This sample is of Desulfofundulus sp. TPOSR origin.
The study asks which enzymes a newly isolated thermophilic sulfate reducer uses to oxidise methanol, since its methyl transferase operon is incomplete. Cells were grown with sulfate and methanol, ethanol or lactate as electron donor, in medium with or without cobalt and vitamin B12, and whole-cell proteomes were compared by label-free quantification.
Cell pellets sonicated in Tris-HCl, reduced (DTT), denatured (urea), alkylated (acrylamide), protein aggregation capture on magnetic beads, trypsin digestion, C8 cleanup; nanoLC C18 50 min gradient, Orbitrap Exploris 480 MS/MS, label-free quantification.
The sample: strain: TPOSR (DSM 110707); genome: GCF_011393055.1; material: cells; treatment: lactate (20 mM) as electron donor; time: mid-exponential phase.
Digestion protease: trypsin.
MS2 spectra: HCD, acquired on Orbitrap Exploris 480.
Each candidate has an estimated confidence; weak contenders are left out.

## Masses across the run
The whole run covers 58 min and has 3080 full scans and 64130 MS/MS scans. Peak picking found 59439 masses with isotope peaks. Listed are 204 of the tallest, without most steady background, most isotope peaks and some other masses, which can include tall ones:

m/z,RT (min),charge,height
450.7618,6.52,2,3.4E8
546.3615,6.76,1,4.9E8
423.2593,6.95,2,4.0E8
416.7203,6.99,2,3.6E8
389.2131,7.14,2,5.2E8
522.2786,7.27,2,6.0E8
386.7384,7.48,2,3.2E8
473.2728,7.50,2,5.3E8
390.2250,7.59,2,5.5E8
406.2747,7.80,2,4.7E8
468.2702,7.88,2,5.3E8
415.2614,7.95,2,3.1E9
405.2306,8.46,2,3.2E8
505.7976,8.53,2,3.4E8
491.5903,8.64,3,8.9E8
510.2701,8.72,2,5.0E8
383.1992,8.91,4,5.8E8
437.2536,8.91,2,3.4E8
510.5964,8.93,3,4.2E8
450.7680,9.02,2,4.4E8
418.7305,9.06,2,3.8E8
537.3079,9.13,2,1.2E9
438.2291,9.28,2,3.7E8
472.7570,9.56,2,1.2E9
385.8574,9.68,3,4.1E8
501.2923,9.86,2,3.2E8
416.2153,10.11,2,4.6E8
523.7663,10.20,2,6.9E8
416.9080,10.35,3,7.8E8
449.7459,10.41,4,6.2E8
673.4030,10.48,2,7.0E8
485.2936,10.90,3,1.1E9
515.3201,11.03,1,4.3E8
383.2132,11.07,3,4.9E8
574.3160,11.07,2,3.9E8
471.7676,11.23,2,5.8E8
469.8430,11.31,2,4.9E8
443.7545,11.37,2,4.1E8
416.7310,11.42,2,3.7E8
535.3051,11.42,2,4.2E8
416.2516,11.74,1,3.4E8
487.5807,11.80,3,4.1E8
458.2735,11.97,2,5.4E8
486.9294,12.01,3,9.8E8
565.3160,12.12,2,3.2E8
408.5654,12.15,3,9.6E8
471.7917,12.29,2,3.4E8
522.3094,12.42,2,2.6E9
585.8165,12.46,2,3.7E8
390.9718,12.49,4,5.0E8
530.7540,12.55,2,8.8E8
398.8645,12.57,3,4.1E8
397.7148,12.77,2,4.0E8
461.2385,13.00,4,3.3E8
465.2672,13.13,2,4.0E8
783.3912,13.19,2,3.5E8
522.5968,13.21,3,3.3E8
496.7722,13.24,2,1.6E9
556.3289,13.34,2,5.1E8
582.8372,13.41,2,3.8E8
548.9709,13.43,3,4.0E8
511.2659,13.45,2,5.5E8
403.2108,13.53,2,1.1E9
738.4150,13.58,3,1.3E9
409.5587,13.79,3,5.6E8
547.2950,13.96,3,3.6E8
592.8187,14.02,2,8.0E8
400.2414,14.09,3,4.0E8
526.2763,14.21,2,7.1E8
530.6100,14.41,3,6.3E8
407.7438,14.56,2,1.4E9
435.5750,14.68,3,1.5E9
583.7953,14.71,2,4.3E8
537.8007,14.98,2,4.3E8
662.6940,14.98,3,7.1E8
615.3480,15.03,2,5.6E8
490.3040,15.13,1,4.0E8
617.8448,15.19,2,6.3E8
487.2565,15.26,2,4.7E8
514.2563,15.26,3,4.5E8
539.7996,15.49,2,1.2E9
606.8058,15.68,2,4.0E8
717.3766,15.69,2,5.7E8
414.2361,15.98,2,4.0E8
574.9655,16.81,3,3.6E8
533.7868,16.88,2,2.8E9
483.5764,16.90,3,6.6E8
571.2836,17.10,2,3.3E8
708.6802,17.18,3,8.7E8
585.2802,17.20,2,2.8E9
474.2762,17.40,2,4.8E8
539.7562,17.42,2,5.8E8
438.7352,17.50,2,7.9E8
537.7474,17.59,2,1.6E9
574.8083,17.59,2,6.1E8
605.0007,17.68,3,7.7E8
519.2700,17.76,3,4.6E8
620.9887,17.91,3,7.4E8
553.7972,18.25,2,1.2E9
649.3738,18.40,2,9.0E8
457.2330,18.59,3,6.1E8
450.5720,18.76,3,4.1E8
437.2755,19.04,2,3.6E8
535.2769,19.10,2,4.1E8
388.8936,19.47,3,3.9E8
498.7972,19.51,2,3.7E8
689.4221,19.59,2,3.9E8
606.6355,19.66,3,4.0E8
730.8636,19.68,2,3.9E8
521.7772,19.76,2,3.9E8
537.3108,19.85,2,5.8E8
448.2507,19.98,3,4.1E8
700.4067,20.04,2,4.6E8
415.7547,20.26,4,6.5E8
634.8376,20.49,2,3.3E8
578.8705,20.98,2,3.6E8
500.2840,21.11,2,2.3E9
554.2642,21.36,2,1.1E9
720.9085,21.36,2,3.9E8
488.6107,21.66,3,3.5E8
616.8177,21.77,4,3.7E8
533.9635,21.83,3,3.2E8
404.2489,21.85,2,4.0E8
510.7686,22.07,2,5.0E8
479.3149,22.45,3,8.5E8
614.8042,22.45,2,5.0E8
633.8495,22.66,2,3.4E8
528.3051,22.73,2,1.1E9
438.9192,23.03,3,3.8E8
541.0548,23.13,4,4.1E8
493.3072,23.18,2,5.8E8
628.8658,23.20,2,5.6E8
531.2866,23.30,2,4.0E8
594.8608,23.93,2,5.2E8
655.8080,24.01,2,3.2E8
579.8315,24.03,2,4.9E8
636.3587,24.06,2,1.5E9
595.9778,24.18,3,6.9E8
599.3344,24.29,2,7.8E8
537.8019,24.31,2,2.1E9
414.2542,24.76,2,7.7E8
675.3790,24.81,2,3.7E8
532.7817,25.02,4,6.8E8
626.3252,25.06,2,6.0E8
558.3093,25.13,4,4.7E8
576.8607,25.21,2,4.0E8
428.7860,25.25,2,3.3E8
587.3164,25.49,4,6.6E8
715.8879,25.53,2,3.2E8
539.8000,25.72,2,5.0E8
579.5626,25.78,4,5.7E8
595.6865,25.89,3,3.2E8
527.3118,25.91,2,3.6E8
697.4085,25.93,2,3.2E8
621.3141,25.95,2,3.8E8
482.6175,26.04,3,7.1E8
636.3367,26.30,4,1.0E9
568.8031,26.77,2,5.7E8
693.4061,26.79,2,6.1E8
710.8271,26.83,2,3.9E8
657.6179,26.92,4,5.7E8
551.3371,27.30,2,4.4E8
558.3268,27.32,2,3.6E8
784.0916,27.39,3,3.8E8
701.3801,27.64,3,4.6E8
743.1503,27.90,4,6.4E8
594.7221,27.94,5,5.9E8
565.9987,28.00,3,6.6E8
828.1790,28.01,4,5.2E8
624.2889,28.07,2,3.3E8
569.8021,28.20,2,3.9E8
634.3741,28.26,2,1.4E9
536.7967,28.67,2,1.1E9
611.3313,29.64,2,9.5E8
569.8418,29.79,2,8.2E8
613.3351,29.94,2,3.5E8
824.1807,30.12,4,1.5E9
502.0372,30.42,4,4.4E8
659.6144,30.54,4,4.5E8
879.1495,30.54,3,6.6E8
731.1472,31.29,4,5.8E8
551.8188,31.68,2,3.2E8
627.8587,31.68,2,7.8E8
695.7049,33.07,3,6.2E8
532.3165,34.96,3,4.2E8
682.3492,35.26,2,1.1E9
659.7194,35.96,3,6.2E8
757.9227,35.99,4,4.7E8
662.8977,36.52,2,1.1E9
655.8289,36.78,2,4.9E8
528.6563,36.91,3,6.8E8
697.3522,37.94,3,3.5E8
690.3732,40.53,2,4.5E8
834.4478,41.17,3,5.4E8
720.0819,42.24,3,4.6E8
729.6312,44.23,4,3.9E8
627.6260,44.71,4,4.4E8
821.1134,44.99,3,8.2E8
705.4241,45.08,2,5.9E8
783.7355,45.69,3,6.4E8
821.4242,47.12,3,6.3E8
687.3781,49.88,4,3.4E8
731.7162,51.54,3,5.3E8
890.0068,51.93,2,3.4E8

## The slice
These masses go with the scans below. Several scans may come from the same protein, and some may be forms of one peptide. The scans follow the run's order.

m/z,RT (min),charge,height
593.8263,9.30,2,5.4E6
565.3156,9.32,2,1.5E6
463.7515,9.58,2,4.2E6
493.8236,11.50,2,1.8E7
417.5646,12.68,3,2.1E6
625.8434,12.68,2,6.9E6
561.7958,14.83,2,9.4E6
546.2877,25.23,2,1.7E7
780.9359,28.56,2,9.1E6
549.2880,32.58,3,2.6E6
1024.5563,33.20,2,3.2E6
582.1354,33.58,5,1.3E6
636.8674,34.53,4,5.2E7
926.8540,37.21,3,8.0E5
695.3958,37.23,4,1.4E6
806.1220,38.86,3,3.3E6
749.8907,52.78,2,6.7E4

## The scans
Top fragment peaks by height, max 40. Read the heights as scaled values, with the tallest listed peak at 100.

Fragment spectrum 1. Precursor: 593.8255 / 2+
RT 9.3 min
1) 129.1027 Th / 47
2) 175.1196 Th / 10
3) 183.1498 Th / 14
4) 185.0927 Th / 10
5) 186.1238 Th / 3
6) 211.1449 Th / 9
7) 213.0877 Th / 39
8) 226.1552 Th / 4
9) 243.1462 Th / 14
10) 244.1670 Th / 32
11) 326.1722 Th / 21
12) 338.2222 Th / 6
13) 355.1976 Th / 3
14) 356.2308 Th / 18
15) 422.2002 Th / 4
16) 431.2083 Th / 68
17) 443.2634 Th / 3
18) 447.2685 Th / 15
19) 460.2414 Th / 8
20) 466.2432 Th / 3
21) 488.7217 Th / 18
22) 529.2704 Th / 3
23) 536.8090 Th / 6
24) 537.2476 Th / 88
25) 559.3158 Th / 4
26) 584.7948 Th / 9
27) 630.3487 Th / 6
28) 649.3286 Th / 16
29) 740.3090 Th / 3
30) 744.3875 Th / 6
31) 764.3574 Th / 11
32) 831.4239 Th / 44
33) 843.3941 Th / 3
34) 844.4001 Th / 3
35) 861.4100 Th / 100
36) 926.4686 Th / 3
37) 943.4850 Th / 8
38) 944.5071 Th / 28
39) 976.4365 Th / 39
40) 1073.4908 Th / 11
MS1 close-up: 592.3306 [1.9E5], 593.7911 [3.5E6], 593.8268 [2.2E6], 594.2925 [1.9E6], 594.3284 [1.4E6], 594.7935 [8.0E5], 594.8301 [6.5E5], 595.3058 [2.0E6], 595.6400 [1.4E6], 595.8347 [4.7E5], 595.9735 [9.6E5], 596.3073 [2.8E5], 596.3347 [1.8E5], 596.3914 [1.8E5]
Assignments: y1-H2O at 129.10, y8 at 831.42, y2 at 244.17, y9 at 944.51, b4 at 356.23, b3 at 243.15, y4 at 460.24, b10 at 943.49, y7 at 744.39, b4-H2O at 338.22, y10^2 at 536.81, y6 at 630.35, y5 at 559.32, y2-H2O at 226.16, y3-H2O at 355.20, b10-NH3 at 926.47, b5 at 443.26
Candidate: GGKISNAVSEPK (0.99)

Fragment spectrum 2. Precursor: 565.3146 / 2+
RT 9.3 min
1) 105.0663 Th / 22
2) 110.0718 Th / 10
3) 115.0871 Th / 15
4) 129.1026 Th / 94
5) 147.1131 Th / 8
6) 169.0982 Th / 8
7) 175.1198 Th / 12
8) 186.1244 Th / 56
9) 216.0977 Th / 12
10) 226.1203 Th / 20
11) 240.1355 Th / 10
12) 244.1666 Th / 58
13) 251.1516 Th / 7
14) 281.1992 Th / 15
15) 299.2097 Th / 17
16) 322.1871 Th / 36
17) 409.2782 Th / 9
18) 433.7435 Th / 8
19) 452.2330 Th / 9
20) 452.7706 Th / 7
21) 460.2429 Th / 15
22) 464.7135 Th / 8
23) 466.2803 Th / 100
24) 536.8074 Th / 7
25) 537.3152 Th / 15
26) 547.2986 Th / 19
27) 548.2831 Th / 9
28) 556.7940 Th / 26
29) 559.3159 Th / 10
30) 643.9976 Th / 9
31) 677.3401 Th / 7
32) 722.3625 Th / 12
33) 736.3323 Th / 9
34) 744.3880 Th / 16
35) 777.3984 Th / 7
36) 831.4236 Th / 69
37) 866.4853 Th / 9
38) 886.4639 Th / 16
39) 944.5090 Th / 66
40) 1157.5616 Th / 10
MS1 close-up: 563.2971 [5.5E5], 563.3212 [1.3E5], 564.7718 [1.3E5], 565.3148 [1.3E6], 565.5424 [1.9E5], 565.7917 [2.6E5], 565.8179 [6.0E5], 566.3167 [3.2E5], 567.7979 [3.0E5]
Against scan 1, the neutral mass is about 57.02 Da lighter. The two peak together, so the shorter may have broken off the longer in the ion source. Shared peaks include scan 1's y2, y4, y5, y7, y8, y9 and y10^2. Shifted by that mass: that scan's b3 to 186.12 (b2 here), b4 to 299.21 (b3 here), b10 to 886.46 (b9 here).
Assignments: y1-H2O at 129.10, y8 at 831.42, y9 at 944.51, y2 at 244.17, b2 at 186.12, b3 at 299.21, y7 at 744.39, b9 at 886.46, b3-H2O at 281.20, y4 at 460.24, y5 at 559.32, y1 at 147.11, b2-NH3 at 169.10, y10^2 at 536.81
Candidate: GKISNAVSEPK (0.99)

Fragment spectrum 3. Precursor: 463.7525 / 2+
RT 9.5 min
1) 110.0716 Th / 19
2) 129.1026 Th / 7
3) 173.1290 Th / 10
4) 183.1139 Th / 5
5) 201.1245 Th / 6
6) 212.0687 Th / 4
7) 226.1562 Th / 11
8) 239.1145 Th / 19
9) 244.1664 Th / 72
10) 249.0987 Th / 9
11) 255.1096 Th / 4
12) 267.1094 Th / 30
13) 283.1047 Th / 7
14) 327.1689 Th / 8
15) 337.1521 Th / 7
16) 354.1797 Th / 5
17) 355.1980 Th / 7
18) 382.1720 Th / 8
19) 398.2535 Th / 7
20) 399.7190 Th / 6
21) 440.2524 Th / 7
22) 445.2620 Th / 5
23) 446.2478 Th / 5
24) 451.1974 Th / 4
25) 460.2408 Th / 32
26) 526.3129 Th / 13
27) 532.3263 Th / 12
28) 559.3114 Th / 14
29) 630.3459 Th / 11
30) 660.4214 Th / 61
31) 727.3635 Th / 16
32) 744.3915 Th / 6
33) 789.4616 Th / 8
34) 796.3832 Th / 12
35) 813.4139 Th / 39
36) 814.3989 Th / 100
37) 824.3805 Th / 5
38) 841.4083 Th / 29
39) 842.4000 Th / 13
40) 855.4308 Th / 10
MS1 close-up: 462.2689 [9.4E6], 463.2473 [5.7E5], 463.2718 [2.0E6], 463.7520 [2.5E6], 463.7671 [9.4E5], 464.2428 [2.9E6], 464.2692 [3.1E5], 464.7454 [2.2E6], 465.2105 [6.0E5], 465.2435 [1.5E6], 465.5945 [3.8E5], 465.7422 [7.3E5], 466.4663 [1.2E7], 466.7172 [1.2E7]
Against scan 2, the neutral mass is about 203.12 Da lighter. The peaks in common include that scan's y2, y4, y5 and y7.
Assignments: y2 at 244.17, y8 at 813.41, y4 at 460.24, y7-NH3 at 727.36, y5 at 559.31, y8-NH3 at 796.38, y6 at 630.35, y2-H2O at 226.16, y3-H2O at 355.20, y1-H2O at 129.10, y7 at 744.39, int. S[-18.0106]NAV at 354.18, b2 at 183.11, int. S[-18.0106]NA at 255.11
Candidate: IS[-18.0106]NAVSEPK (0.90)

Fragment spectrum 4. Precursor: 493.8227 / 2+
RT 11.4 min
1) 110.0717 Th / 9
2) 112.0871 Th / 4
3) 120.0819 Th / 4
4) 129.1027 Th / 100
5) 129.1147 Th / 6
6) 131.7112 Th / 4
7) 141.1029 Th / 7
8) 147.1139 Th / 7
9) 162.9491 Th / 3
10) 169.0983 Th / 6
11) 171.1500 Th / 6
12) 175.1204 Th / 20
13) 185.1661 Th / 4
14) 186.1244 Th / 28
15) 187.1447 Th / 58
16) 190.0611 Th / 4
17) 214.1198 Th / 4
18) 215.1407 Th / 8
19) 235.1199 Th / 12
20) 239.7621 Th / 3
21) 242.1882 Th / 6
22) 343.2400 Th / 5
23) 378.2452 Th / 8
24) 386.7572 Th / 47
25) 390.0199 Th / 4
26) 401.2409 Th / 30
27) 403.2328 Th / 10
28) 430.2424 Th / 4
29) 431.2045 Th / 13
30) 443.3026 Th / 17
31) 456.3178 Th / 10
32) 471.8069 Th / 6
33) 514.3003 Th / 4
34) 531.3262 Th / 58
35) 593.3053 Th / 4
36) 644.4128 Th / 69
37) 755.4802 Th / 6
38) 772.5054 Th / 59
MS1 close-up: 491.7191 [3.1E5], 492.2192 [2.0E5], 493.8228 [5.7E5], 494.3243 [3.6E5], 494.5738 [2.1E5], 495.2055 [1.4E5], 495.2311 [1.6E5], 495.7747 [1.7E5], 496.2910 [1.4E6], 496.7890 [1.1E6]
Assignments: y5 at 644.41, y6 at 772.51, a2 at 187.14, y4 at 531.33, y6^2 at 386.76, y1 at 175.12, y7^2 at 443.30, b4 at 456.32, y3 at 403.23, b2 at 215.14, y6-NH3^2 at 378.25, int. LK at 242.19, y6-NH3 at 755.48, Imm-R at 129.11, b3 at 343.24, y4-NH3 at 514.30, Imm-R-NH3 at 112.09
Candidate: TLKIKVER (0.99)

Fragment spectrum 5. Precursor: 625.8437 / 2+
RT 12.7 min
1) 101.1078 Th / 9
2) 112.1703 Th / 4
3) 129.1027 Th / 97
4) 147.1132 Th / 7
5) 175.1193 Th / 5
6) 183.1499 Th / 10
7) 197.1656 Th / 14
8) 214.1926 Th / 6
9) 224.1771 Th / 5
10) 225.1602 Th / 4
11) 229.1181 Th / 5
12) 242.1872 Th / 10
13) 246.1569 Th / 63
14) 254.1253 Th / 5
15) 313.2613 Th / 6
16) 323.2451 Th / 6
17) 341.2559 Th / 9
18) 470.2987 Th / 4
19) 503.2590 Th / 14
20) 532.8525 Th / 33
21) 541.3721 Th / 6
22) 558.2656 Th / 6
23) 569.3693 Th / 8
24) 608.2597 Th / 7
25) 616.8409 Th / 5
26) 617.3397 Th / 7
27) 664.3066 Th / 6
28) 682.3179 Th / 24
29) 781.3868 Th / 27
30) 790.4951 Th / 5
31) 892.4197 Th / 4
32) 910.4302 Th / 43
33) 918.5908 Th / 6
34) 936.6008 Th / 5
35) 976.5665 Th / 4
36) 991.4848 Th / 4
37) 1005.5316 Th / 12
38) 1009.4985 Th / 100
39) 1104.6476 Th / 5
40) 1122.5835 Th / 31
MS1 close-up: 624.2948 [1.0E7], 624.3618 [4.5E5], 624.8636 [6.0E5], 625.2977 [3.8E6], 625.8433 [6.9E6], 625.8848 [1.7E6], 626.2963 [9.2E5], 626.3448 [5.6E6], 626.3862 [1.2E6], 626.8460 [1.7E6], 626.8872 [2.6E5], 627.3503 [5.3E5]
Assignments: y9 at 1009.50, y2 at 246.16, y8 at 910.43, y10 at 1122.58, y7 at 781.39, y6 at 682.32, b9 at 1005.53, b2 at 242.19, b3 at 341.26, a1 at 101.11, b5 at 569.37, parent-H2O^2 13C at 617.34, a5 at 541.37, y6-H2O at 664.31, a3 at 313.26, a2 at 214.19, b3-H2O at 323.25, int. VE at 229.12, b2-H2O at 224.18, parent-H2O^2 at 616.84, y1 at 175.12, b4 at 470.30, b2-NH3 at 225.16, y8-H2O at 892.42, y9-H2O at 991.48
Candidate: KIVEVYASDAR (0.99)

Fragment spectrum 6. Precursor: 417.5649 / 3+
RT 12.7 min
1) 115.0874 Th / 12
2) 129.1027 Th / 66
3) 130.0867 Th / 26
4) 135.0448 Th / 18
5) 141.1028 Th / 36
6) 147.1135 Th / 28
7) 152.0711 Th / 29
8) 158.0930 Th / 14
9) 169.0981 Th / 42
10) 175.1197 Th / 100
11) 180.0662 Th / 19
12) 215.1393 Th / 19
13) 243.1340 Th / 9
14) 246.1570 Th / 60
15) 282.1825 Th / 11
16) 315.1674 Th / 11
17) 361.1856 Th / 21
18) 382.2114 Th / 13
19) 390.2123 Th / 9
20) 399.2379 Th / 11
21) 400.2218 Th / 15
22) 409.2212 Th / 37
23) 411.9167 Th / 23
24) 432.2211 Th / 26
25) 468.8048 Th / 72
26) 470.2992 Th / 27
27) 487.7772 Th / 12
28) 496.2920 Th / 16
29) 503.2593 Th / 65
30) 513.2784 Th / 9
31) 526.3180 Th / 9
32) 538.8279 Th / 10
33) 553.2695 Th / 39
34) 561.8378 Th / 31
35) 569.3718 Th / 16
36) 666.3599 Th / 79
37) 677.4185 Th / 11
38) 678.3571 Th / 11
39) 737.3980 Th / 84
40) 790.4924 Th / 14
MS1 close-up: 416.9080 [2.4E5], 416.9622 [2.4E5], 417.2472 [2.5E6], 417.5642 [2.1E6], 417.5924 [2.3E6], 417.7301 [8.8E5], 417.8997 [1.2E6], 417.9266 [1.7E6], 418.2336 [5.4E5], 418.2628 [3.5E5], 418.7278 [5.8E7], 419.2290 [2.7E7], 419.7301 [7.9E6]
Same neutral mass as scan 5, in a different charge state and at about the same time. Shared peaks include that scan's b4, b5, y1 and y2.
Assignments: y1 at 175.12, y2 at 246.16, b4 at 470.30, y3 at 361.19, b5 at 569.37, y1-NH3 at 158.09
Candidate: KIVEVYASDAR (0.98)

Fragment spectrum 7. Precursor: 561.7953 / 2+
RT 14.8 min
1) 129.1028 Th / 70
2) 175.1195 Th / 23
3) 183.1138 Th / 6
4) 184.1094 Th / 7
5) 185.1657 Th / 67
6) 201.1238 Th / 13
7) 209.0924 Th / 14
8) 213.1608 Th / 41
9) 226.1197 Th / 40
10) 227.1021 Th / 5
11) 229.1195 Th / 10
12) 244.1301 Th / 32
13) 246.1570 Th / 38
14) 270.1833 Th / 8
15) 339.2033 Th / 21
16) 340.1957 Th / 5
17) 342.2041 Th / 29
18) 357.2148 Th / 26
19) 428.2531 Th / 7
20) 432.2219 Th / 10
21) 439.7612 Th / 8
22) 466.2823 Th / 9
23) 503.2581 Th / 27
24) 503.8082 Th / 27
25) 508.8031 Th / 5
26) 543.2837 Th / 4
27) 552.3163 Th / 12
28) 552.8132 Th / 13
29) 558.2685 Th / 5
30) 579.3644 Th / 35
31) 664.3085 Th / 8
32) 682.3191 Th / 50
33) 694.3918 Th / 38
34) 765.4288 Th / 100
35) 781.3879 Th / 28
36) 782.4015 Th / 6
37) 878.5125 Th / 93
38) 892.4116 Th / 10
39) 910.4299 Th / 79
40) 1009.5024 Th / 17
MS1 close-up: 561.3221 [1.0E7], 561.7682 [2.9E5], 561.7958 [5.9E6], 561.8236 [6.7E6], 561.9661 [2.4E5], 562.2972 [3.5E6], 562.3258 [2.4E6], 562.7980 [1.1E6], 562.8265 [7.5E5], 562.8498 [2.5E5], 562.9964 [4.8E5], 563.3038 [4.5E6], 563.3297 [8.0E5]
Relative to scan 5, the neutral mass is about 128.10 Da lighter. The peaks in common include scan 5's y1, y2, y6, y7, y8 and y9. Moved by the same mass: scan 5's b3 to 213.16 (b2 here), b4 to 342.20 (b3 here).
Assignments: y8 at 910.43, a2 at 185.17, y6 at 682.32, b2 at 213.16, y2 at 246.16, b3 at 342.20, y7 at 781.39, y1 at 175.12, y9 at 1009.50, y6-H2O at 664.31
Candidate: IVEVYASDAR (0.98)

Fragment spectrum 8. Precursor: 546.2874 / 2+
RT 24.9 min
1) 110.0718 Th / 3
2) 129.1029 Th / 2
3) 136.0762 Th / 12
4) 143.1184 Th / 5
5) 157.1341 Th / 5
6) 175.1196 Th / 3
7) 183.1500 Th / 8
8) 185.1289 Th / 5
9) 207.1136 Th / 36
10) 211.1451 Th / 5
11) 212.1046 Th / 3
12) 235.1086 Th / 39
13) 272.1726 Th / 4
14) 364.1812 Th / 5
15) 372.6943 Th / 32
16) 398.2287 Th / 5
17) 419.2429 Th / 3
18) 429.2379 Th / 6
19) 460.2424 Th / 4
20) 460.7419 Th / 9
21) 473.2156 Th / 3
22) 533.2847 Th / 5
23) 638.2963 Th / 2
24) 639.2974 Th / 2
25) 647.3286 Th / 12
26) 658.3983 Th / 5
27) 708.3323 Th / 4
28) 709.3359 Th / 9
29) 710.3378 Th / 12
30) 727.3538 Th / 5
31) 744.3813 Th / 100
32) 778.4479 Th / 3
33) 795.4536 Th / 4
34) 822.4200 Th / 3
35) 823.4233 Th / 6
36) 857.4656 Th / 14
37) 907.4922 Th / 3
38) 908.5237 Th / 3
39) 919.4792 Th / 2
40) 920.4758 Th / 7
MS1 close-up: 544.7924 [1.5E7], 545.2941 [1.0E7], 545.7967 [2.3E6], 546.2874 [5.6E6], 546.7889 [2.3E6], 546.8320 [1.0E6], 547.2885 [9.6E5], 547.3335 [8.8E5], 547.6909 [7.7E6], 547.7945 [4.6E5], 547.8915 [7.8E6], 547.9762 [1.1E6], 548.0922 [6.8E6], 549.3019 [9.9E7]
Assignments: y6 at 744.38, b2 at 235.11, a2 at 207.11, y6^2 at 372.69, y7 at 857.47, Imm-Y at 136.08, y5 at 647.33, int. LP-CO at 183.15, y7^2 at 429.24, y4 at 533.28, y6-NH3 at 727.35, y6-NH3^2 at 364.18, int. LP at 211.15, y2 at 272.17, y1 at 175.12, int. PNNF at 473.22, int. PN at 212.10, y3 at 419.24
Candidate: AYLPNNFPR (0.99)

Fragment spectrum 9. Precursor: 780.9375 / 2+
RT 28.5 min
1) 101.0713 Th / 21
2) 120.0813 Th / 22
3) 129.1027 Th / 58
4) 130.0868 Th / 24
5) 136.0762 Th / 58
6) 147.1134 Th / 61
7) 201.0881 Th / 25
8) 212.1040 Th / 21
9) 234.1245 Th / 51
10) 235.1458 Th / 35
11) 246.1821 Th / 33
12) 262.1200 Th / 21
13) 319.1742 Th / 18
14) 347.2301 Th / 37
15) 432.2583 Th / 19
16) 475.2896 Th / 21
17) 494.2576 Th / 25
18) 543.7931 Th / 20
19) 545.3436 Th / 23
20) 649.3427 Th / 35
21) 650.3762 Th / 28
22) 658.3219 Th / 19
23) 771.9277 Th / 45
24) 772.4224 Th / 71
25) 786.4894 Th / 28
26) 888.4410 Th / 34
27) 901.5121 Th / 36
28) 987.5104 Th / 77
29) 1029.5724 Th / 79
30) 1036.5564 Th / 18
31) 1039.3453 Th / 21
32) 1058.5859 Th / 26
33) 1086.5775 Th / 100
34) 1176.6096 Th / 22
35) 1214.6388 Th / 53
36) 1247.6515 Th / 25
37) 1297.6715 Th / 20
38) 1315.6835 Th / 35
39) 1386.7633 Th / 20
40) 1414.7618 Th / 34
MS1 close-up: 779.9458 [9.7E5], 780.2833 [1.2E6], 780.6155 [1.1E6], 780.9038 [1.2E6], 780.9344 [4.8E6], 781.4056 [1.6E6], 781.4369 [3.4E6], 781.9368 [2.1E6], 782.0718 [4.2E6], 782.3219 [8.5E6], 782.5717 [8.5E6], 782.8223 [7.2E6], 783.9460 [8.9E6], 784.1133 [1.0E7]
Assignments: b9 at 1086.58, y9-NH3 at 1029.57, b8 at 987.51, parent-NH3^2 at 772.42, y1 at 147.11, y1-H2O at 129.10, b10 at 1214.64, a2 at 234.12, parent-H2O^2 at 771.93, y3 at 347.23, b11-H2O^2 at 649.34, b11 at 1315.68, b7 at 888.44, b12 at 1414.76, y2 at 246.18, y11^2 at 650.38, a9 at 1058.59, b8^2 at 494.26, y1-NH3 at 130.09, Imm-F at 120.08, b2 at 262.12, y4 at 475.29, Imm-Q at 101.07, b9^2 at 543.79, b11-H2O at 1297.67, a12 at 1386.76
Candidate: NFPRFPEVVQTVK (0.99)

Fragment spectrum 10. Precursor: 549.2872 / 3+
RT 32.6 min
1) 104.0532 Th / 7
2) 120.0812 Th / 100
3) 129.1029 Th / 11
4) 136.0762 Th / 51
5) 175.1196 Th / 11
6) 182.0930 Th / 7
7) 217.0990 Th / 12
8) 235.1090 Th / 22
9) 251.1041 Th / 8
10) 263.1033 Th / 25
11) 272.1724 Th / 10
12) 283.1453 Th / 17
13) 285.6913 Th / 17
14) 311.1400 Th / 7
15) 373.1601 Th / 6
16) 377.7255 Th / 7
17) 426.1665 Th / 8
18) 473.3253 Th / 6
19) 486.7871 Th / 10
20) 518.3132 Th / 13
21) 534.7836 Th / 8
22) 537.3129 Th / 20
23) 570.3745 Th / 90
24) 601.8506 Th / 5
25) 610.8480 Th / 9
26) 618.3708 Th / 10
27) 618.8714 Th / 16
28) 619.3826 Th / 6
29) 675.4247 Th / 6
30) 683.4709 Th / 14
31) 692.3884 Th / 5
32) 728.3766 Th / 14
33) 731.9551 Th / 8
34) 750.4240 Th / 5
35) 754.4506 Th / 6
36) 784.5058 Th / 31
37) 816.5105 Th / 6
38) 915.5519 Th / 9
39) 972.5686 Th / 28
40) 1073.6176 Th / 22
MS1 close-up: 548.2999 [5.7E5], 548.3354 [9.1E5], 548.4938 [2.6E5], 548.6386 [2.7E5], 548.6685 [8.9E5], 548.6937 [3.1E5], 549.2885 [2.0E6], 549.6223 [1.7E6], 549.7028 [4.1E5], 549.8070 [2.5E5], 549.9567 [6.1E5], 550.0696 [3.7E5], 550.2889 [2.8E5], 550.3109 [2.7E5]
Assignments: Imm-F at 120.08, y5 at 570.37, Imm-Y at 136.08, y7 at 784.51, y9 at 972.57, b2 at 263.10, a2 at 235.11, y10 at 1073.62, y10^2 at 537.31, int. YF-CO at 283.15, y5^2 at 285.69, y1 at 175.12, y9^2 at 486.79, y11^2 at 610.85, y8 at 915.55, b3 at 426.17, int. YF at 311.14, Imm-M at 104.05, y4 at 473.33
Candidate: FDYFTGMTLPAKVR (0.99)

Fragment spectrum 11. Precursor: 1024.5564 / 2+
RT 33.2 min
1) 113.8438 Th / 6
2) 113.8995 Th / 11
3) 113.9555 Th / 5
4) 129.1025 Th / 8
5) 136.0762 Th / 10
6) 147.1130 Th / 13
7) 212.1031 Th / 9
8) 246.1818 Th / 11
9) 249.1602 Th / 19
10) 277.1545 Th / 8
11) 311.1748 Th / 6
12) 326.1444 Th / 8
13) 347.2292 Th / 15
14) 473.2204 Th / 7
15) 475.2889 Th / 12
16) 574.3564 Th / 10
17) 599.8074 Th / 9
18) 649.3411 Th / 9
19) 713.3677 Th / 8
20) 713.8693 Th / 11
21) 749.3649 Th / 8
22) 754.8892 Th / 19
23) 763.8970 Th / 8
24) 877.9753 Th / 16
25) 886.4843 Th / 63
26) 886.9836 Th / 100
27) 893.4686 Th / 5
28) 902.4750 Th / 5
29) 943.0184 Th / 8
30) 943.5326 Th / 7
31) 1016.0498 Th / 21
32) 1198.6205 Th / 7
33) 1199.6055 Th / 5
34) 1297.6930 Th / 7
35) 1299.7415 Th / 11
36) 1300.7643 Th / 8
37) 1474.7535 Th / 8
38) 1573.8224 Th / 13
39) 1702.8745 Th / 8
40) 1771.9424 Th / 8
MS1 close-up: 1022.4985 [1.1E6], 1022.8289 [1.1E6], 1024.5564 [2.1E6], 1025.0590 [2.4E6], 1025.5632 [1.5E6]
Against scan 9, the neutral mass is about 487.24 Da heavier. Recurring here: that scan's y1, y2, y3 and y4. Shifted by that mass: that scan's b2 to 749.36 (b6 here), b8 to 1474.75 (b12 here), b9 to 1573.82 (b13 here).
Assignments: y15^2 13C at 886.98, y15^2 at 886.48, parent-NH3^2 at 1016.05, a2 at 249.16, y15-NH3^2 at 877.98, y3 at 347.23, y1 at 147.11, b13 at 1573.82, y4 at 475.29, y11 at 1299.74, y2 at 246.18, y5 at 574.36, Imm-Y at 136.08, int. PN at 212.10, int. PNN at 326.14, b6 at 749.36, b12 at 1474.75, y1-H2O at 129.10, y16^2 at 943.02, b2 at 277.15, y15 at 1771.94
Candidate: YLPNNFPRFPEVVQTVK (0.99)

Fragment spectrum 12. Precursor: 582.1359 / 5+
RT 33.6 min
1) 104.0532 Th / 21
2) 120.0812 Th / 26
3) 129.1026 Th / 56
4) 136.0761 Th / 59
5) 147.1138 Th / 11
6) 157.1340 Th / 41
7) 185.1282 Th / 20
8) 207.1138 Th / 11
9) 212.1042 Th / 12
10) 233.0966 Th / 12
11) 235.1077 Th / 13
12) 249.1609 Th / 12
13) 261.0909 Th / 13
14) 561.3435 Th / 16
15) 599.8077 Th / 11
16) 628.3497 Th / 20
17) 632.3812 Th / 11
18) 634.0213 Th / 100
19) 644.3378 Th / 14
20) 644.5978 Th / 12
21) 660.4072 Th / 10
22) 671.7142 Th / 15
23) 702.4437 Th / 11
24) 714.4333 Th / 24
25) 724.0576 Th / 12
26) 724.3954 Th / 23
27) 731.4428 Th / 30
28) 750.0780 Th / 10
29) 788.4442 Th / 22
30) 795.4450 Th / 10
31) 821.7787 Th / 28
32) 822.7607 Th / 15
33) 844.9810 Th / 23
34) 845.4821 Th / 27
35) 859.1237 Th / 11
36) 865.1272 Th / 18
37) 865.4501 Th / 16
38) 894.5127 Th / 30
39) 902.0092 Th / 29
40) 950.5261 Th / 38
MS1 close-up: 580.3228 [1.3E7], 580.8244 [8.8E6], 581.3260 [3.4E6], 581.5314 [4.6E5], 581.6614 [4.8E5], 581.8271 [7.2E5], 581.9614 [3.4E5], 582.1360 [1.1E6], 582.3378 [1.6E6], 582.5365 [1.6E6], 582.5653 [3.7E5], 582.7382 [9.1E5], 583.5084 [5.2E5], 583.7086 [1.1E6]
Assignments: y16^3 at 634.02, Imm-Y at 136.08, y1-H2O at 129.10, y16^2 at 950.53, b8 at 894.51, b7 at 731.44, y15^2 at 902.01, y14^2 13C at 845.48, Imm-F at 120.08, y12^2 at 714.43, y14^2 at 844.98, b5 at 561.34, y17^3 at 671.71, b2 at 235.11, int. PN at 212.10, a2 at 207.11, y6 at 702.44, y1 at 147.11, b6 at 660.41
Candidate: FSKVVVAYLPNNFPRFPEVVQTVKK (0.90)

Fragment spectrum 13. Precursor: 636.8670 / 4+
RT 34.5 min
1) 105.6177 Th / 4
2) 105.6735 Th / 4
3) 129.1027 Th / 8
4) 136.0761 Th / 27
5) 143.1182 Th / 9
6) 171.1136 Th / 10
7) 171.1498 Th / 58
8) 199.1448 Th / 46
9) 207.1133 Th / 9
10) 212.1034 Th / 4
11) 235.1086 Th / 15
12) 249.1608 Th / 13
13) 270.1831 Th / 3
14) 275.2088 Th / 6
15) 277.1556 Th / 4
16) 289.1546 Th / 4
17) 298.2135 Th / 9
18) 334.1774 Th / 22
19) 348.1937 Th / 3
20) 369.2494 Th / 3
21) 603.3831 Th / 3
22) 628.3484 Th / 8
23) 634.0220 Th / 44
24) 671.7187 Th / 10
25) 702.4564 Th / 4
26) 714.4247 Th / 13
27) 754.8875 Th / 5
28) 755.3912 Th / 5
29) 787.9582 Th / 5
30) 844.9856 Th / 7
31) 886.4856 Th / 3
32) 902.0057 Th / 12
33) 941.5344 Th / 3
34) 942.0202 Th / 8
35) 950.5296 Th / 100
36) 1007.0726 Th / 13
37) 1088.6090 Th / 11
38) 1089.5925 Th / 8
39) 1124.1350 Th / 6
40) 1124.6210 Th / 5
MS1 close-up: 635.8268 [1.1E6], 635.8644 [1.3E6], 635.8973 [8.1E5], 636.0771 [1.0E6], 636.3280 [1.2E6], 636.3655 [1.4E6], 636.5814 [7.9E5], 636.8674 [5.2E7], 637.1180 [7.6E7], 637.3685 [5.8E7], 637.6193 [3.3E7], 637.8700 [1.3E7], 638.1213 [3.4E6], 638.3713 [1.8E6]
Compared with scan 12, this peptide measures about 362.20 Da lighter. Recurring here: that scan's y6, y12^2, y14^2, y15^2, y16^2, y16^3 and y17^3. Shifted by that mass: that scan's b5 to 199.14 (b2 here).
Assignments: y16^2 at 950.53, a2 at 171.15, b2 at 199.14, y16^3 at 634.02, Imm-Y at 136.08, int. VAY at 334.18, int. AY at 235.11, y12^2 at 714.42, int. YL-CO at 249.16, y17^2 at 1007.07, y15^2 at 902.01, y18^2 at 1088.61, int. VA at 171.11, y17^3 at 671.72, b3 at 298.21, int. AY-CO at 207.11, int. VA-CO at 143.12, y16-NH3^2 at 942.02, y1-H2O at 129.10, y14^2 at 844.99, y2 at 275.21, y19^2 at 1124.14, y13^2 at 787.96, int. PN at 212.10, y6 at 702.46, int. YL at 277.16, y16-H2O^2 at 941.53, int. AYL at 348.19, y5 at 603.38, int. VVA at 270.18, b4 at 369.25
Candidate: VVVAYLPNNFPRFPEVVQTVKK (0.99)

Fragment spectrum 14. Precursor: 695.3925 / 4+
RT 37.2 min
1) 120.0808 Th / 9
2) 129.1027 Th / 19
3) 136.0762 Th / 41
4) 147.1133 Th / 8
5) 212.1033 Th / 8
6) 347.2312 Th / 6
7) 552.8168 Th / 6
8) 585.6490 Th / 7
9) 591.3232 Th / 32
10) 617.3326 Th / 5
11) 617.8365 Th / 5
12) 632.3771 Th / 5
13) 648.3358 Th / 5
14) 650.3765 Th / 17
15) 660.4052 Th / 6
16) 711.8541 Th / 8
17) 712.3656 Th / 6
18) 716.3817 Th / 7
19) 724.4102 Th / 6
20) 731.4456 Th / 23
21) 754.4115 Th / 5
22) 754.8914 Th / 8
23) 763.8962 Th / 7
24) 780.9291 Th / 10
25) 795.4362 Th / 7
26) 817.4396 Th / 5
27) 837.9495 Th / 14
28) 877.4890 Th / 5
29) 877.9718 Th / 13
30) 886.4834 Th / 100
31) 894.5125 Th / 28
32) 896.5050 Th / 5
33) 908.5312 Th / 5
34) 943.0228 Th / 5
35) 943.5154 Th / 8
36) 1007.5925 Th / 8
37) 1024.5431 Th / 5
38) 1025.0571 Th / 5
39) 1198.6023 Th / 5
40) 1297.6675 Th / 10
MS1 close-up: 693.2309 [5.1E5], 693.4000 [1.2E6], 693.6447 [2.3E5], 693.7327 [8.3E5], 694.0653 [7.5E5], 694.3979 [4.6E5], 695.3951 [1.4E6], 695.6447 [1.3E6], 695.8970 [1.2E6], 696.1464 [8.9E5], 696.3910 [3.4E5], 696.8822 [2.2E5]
Compared with scan 12, this peptide measures about 128.10 Da lighter. Recurring here: that scan's b6, b7, b8 and y1. Moved by the same mass, divided by the ion's charge: that scan's y12^2 to 650.38 (y11^2 here), y14^2 to 780.93 (y13^2 here), y15^2 to 837.95 (y14^2 here), y16^2 to 886.48 (y15^2 here), y16^3 to 591.32 (y15^3 here).
Assignments: y15^2 at 886.48, Imm-Y at 136.08, y15^3 at 591.32, b8 at 894.51, b7 at 731.45, y1-H2O at 129.10, y11^2 at 650.38, y14^2 at 837.95, y15-NH3^2 at 877.97, y13^2 at 780.93, Imm-F at 120.08, y1 at 147.11, b9 at 1007.59, int. PN at 212.10, y3 at 347.23, b10^2 at 552.82, b6 at 660.41, b8-NH3 at 877.49, y17^2 at 1024.54, y16^2 at 943.02
Candidate: FSKVVVAYLPNNFPRFPEVVQTVK (0.90)

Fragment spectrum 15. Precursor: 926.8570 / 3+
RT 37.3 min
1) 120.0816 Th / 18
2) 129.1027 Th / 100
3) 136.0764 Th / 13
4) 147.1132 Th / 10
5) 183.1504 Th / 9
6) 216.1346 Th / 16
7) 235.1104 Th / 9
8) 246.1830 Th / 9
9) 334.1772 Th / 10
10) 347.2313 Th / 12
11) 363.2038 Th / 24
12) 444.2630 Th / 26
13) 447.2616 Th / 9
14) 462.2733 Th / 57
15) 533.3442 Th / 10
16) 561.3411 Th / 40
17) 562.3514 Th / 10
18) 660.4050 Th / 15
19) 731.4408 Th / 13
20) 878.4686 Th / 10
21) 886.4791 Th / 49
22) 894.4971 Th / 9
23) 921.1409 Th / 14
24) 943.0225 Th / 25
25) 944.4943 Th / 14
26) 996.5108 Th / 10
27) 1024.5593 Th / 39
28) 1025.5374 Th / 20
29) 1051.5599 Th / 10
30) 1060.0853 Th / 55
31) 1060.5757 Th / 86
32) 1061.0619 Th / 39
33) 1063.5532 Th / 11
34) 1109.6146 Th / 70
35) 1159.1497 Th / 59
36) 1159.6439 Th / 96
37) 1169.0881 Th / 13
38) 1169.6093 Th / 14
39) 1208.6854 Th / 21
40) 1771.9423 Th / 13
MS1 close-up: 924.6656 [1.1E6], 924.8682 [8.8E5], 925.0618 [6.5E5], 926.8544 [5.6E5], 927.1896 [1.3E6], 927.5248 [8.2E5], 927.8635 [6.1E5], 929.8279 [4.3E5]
Same neutral mass as scan 14, at another charge and at about the same time. The peaks in common include scan 14's b6, b7, b8, y1, y3, y15^2, y16^2 and y17^2.
Assignments: y1-H2O at 129.10, y20^2 13C at 1159.64, y19^2 at 1109.61, y20^2 at 1159.15, b4 at 462.27, y18^2 at 1060.09, y15^2 at 886.48, b5 at 561.34, y17^2 at 1024.56, b4-H2O at 444.26, y16^2 at 943.02, b3 at 363.20, y21^2 at 1208.69, Imm-F at 120.08, int. SK at 216.13, b6 at 660.41, y15 at 1771.94, Imm-Y at 136.08, b7 at 731.44, y3 at 347.23, a5 at 533.34, int. VAY at 334.18, y1 at 147.11, y18-NH3^2 at 1051.56, b2 at 235.11, b8 at 894.50, int. VAYL at 447.26, y2 at 246.18
Candidate: FSKVVVAYLPNNFPRFPEVVQTVK (0.90)

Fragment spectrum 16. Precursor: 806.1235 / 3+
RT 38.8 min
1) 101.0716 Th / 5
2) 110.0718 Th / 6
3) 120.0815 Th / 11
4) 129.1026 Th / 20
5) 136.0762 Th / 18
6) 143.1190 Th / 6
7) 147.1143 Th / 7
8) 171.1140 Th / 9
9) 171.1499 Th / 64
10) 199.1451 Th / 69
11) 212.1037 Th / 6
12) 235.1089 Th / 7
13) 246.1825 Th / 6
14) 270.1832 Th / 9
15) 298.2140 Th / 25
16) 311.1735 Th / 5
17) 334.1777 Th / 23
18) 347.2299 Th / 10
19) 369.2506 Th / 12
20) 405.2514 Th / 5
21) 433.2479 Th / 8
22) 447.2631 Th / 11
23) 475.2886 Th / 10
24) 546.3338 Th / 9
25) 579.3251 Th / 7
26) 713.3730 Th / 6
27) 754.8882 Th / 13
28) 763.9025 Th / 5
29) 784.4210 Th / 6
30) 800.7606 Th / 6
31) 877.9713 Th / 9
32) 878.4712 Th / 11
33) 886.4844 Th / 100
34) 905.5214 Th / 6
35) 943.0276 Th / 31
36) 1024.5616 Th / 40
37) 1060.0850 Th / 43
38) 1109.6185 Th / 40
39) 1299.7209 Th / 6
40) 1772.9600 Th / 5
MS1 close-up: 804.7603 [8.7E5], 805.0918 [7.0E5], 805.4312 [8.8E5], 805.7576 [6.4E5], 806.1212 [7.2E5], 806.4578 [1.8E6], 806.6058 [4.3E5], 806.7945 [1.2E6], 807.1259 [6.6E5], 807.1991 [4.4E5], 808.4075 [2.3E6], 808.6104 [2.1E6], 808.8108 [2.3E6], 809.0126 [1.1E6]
Against scan 13, the neutral mass is about 128.09 Da lighter. Shared peaks include scan 13's b2, b3 and b4. Moved by the same mass, divided by the ion's charge: that scan's y2 to 147.11 (y1 here), y5 to 475.29 (y4 here), y16^2 to 886.48 (y15^2 here), y17^2 to 943.03 (y16^2 here), y18^2 to 1024.56 (y17^2 here).
Assignments: y15^2 at 886.48, b2 at 199.15, a2 at 171.15, y18^2 at 1060.09, y19^2 at 1109.62, y17^2 at 1024.56, y16^2 at 943.03, b3 at 298.21, int. VAY at 334.18, y1-H2O at 129.10, Imm-Y at 136.08, b4 at 369.25, y15-NH3^2 13C at 878.47, int. VAYL at 447.26, Imm-F at 120.08, y4 at 475.29, y3 at 347.23, y15-NH3^2 at 877.97, int. VA at 171.11, int. VVA at 270.18, int. VVAY at 433.25, y1 at 147.11, int. AY at 235.11, int. VA-CO at 143.12, int. PN at 212.10, y2 at 246.18, Imm-Q at 101.07
Candidate: VVVAYLPNNFPRFPEVVQTVK (0.99)

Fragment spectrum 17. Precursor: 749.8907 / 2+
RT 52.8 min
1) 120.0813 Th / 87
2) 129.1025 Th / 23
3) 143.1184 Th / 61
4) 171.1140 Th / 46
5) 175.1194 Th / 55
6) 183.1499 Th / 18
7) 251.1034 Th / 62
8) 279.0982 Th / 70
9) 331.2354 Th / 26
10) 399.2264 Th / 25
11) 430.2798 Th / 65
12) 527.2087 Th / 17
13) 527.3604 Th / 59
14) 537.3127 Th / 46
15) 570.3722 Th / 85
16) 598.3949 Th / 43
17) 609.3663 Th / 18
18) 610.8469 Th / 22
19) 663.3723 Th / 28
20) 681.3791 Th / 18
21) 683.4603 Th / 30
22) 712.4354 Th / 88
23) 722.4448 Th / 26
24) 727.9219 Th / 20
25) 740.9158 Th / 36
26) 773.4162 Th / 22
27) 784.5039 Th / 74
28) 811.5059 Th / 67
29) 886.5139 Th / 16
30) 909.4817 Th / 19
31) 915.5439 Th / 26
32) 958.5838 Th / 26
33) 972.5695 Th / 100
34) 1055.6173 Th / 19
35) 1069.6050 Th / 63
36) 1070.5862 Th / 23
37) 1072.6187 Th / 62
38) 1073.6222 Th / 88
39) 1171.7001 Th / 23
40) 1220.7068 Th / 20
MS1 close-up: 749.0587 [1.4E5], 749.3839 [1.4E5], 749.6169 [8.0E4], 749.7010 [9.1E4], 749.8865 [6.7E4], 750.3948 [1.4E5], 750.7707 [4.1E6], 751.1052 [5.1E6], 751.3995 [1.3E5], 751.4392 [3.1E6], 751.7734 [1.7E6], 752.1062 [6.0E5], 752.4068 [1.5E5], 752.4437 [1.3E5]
Compared with scan 10, this peptide measures about 147.07 Da lighter. Recurring here: scan 10's y1, y5, y7, y8, y9, y10, y10^2 and y11^2. Shifted by that mass: that scan's b3 to 279.10 (b2 here).
Assignments: y9 at 972.57, y10 at 1073.62, Imm-F at 120.08, y5 at 570.37, y7 at 784.50, b2 at 279.10, a2 at 251.10, y1 at 175.12, y10^2 at 537.31, y6 at 683.46, y8 at 915.54, y11^2 at 610.85, y10-H2O at 1055.62, b4 at 527.21
Candidate: DYFTGMTLPAKVR (0.99)

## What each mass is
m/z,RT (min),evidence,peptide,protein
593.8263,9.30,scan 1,GGKISNAVSEPK,Dissimilatory sulfite reductase beta subunit (A0A1M6DA33)
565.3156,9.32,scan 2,GKISNAVSEPK,Dissimilatory sulfite reductase beta subunit (A0A1M6DA33)
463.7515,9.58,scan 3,IS[-18.0106]NAVSEPK,Dissimilatory sulfite reductase beta subunit (A0A1M6DA33)
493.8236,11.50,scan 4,TLKIKVER,Dissimilatory sulfite reductase beta subunit (A0A1M6DA33)
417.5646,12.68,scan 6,KIVEVYASDAR,Dissimilatory sulfite reductase beta subunit (A0A1M6DA33)
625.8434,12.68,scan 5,KIVEVYASDAR,Dissimilatory sulfite reductase beta subunit (A0A1M6DA33)
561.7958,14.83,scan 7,IVEVYASDAR,Dissimilatory sulfite reductase beta subunit (A0A1M6DA33)
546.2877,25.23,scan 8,AYLPNNFPR,Dissimilatory sulfite reductase beta subunit (A0A1M6DA33)
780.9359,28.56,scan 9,NFPRFPEVVQTVK,Dissimilatory sulfite reductase beta subunit (A0A1M6DA33)
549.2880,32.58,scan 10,FDYFTGMTLPAKVR,Dissimilatory sulfite reductase beta subunit (A0A1M6DA33)
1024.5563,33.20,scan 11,YLPNNFPRFPEVVQTVK,Dissimilatory sulfite reductase beta subunit (A0A1M6DA33)
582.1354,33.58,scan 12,FSKVVVAYLPNNFPRFPEVVQTVKK,Dissimilatory sulfite reductase beta subunit (A0A1M6DA33)
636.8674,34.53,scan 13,VVVAYLPNNFPRFPEVVQTVKK,Dissimilatory sulfite reductase beta subunit (A0A1M6DA33)
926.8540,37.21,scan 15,FSKVVVAYLPNNFPRFPEVVQTVK,Dissimilatory sulfite reductase beta subunit (A0A1M6DA33)
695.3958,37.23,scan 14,FSKVVVAYLPNNFPRFPEVVQTVK,Dissimilatory sulfite reductase beta subunit (A0A1M6DA33)
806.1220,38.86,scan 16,VVVAYLPNNFPRFPEVVQTVK,Dissimilatory sulfite reductase beta subunit (A0A1M6DA33)
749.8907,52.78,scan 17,DYFTGMTLPAKVR,Dissimilatory sulfite reductase beta subunit (A0A1M6DA33)

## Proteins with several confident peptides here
- Scans 1, 2, 3, 4, 5, 6, 7, 8, 9, 10, 11, 12, 13, 14, 15, 16 and 17: 15 peptides of Dissimilatory sulfite reductase beta subunit (SAMN02745219_00873, A0A1M6DA33, Desulfofundulus thermosubterraneus). These scans cover residues 173-186, 250-257 and 286-332 of its 395 residues.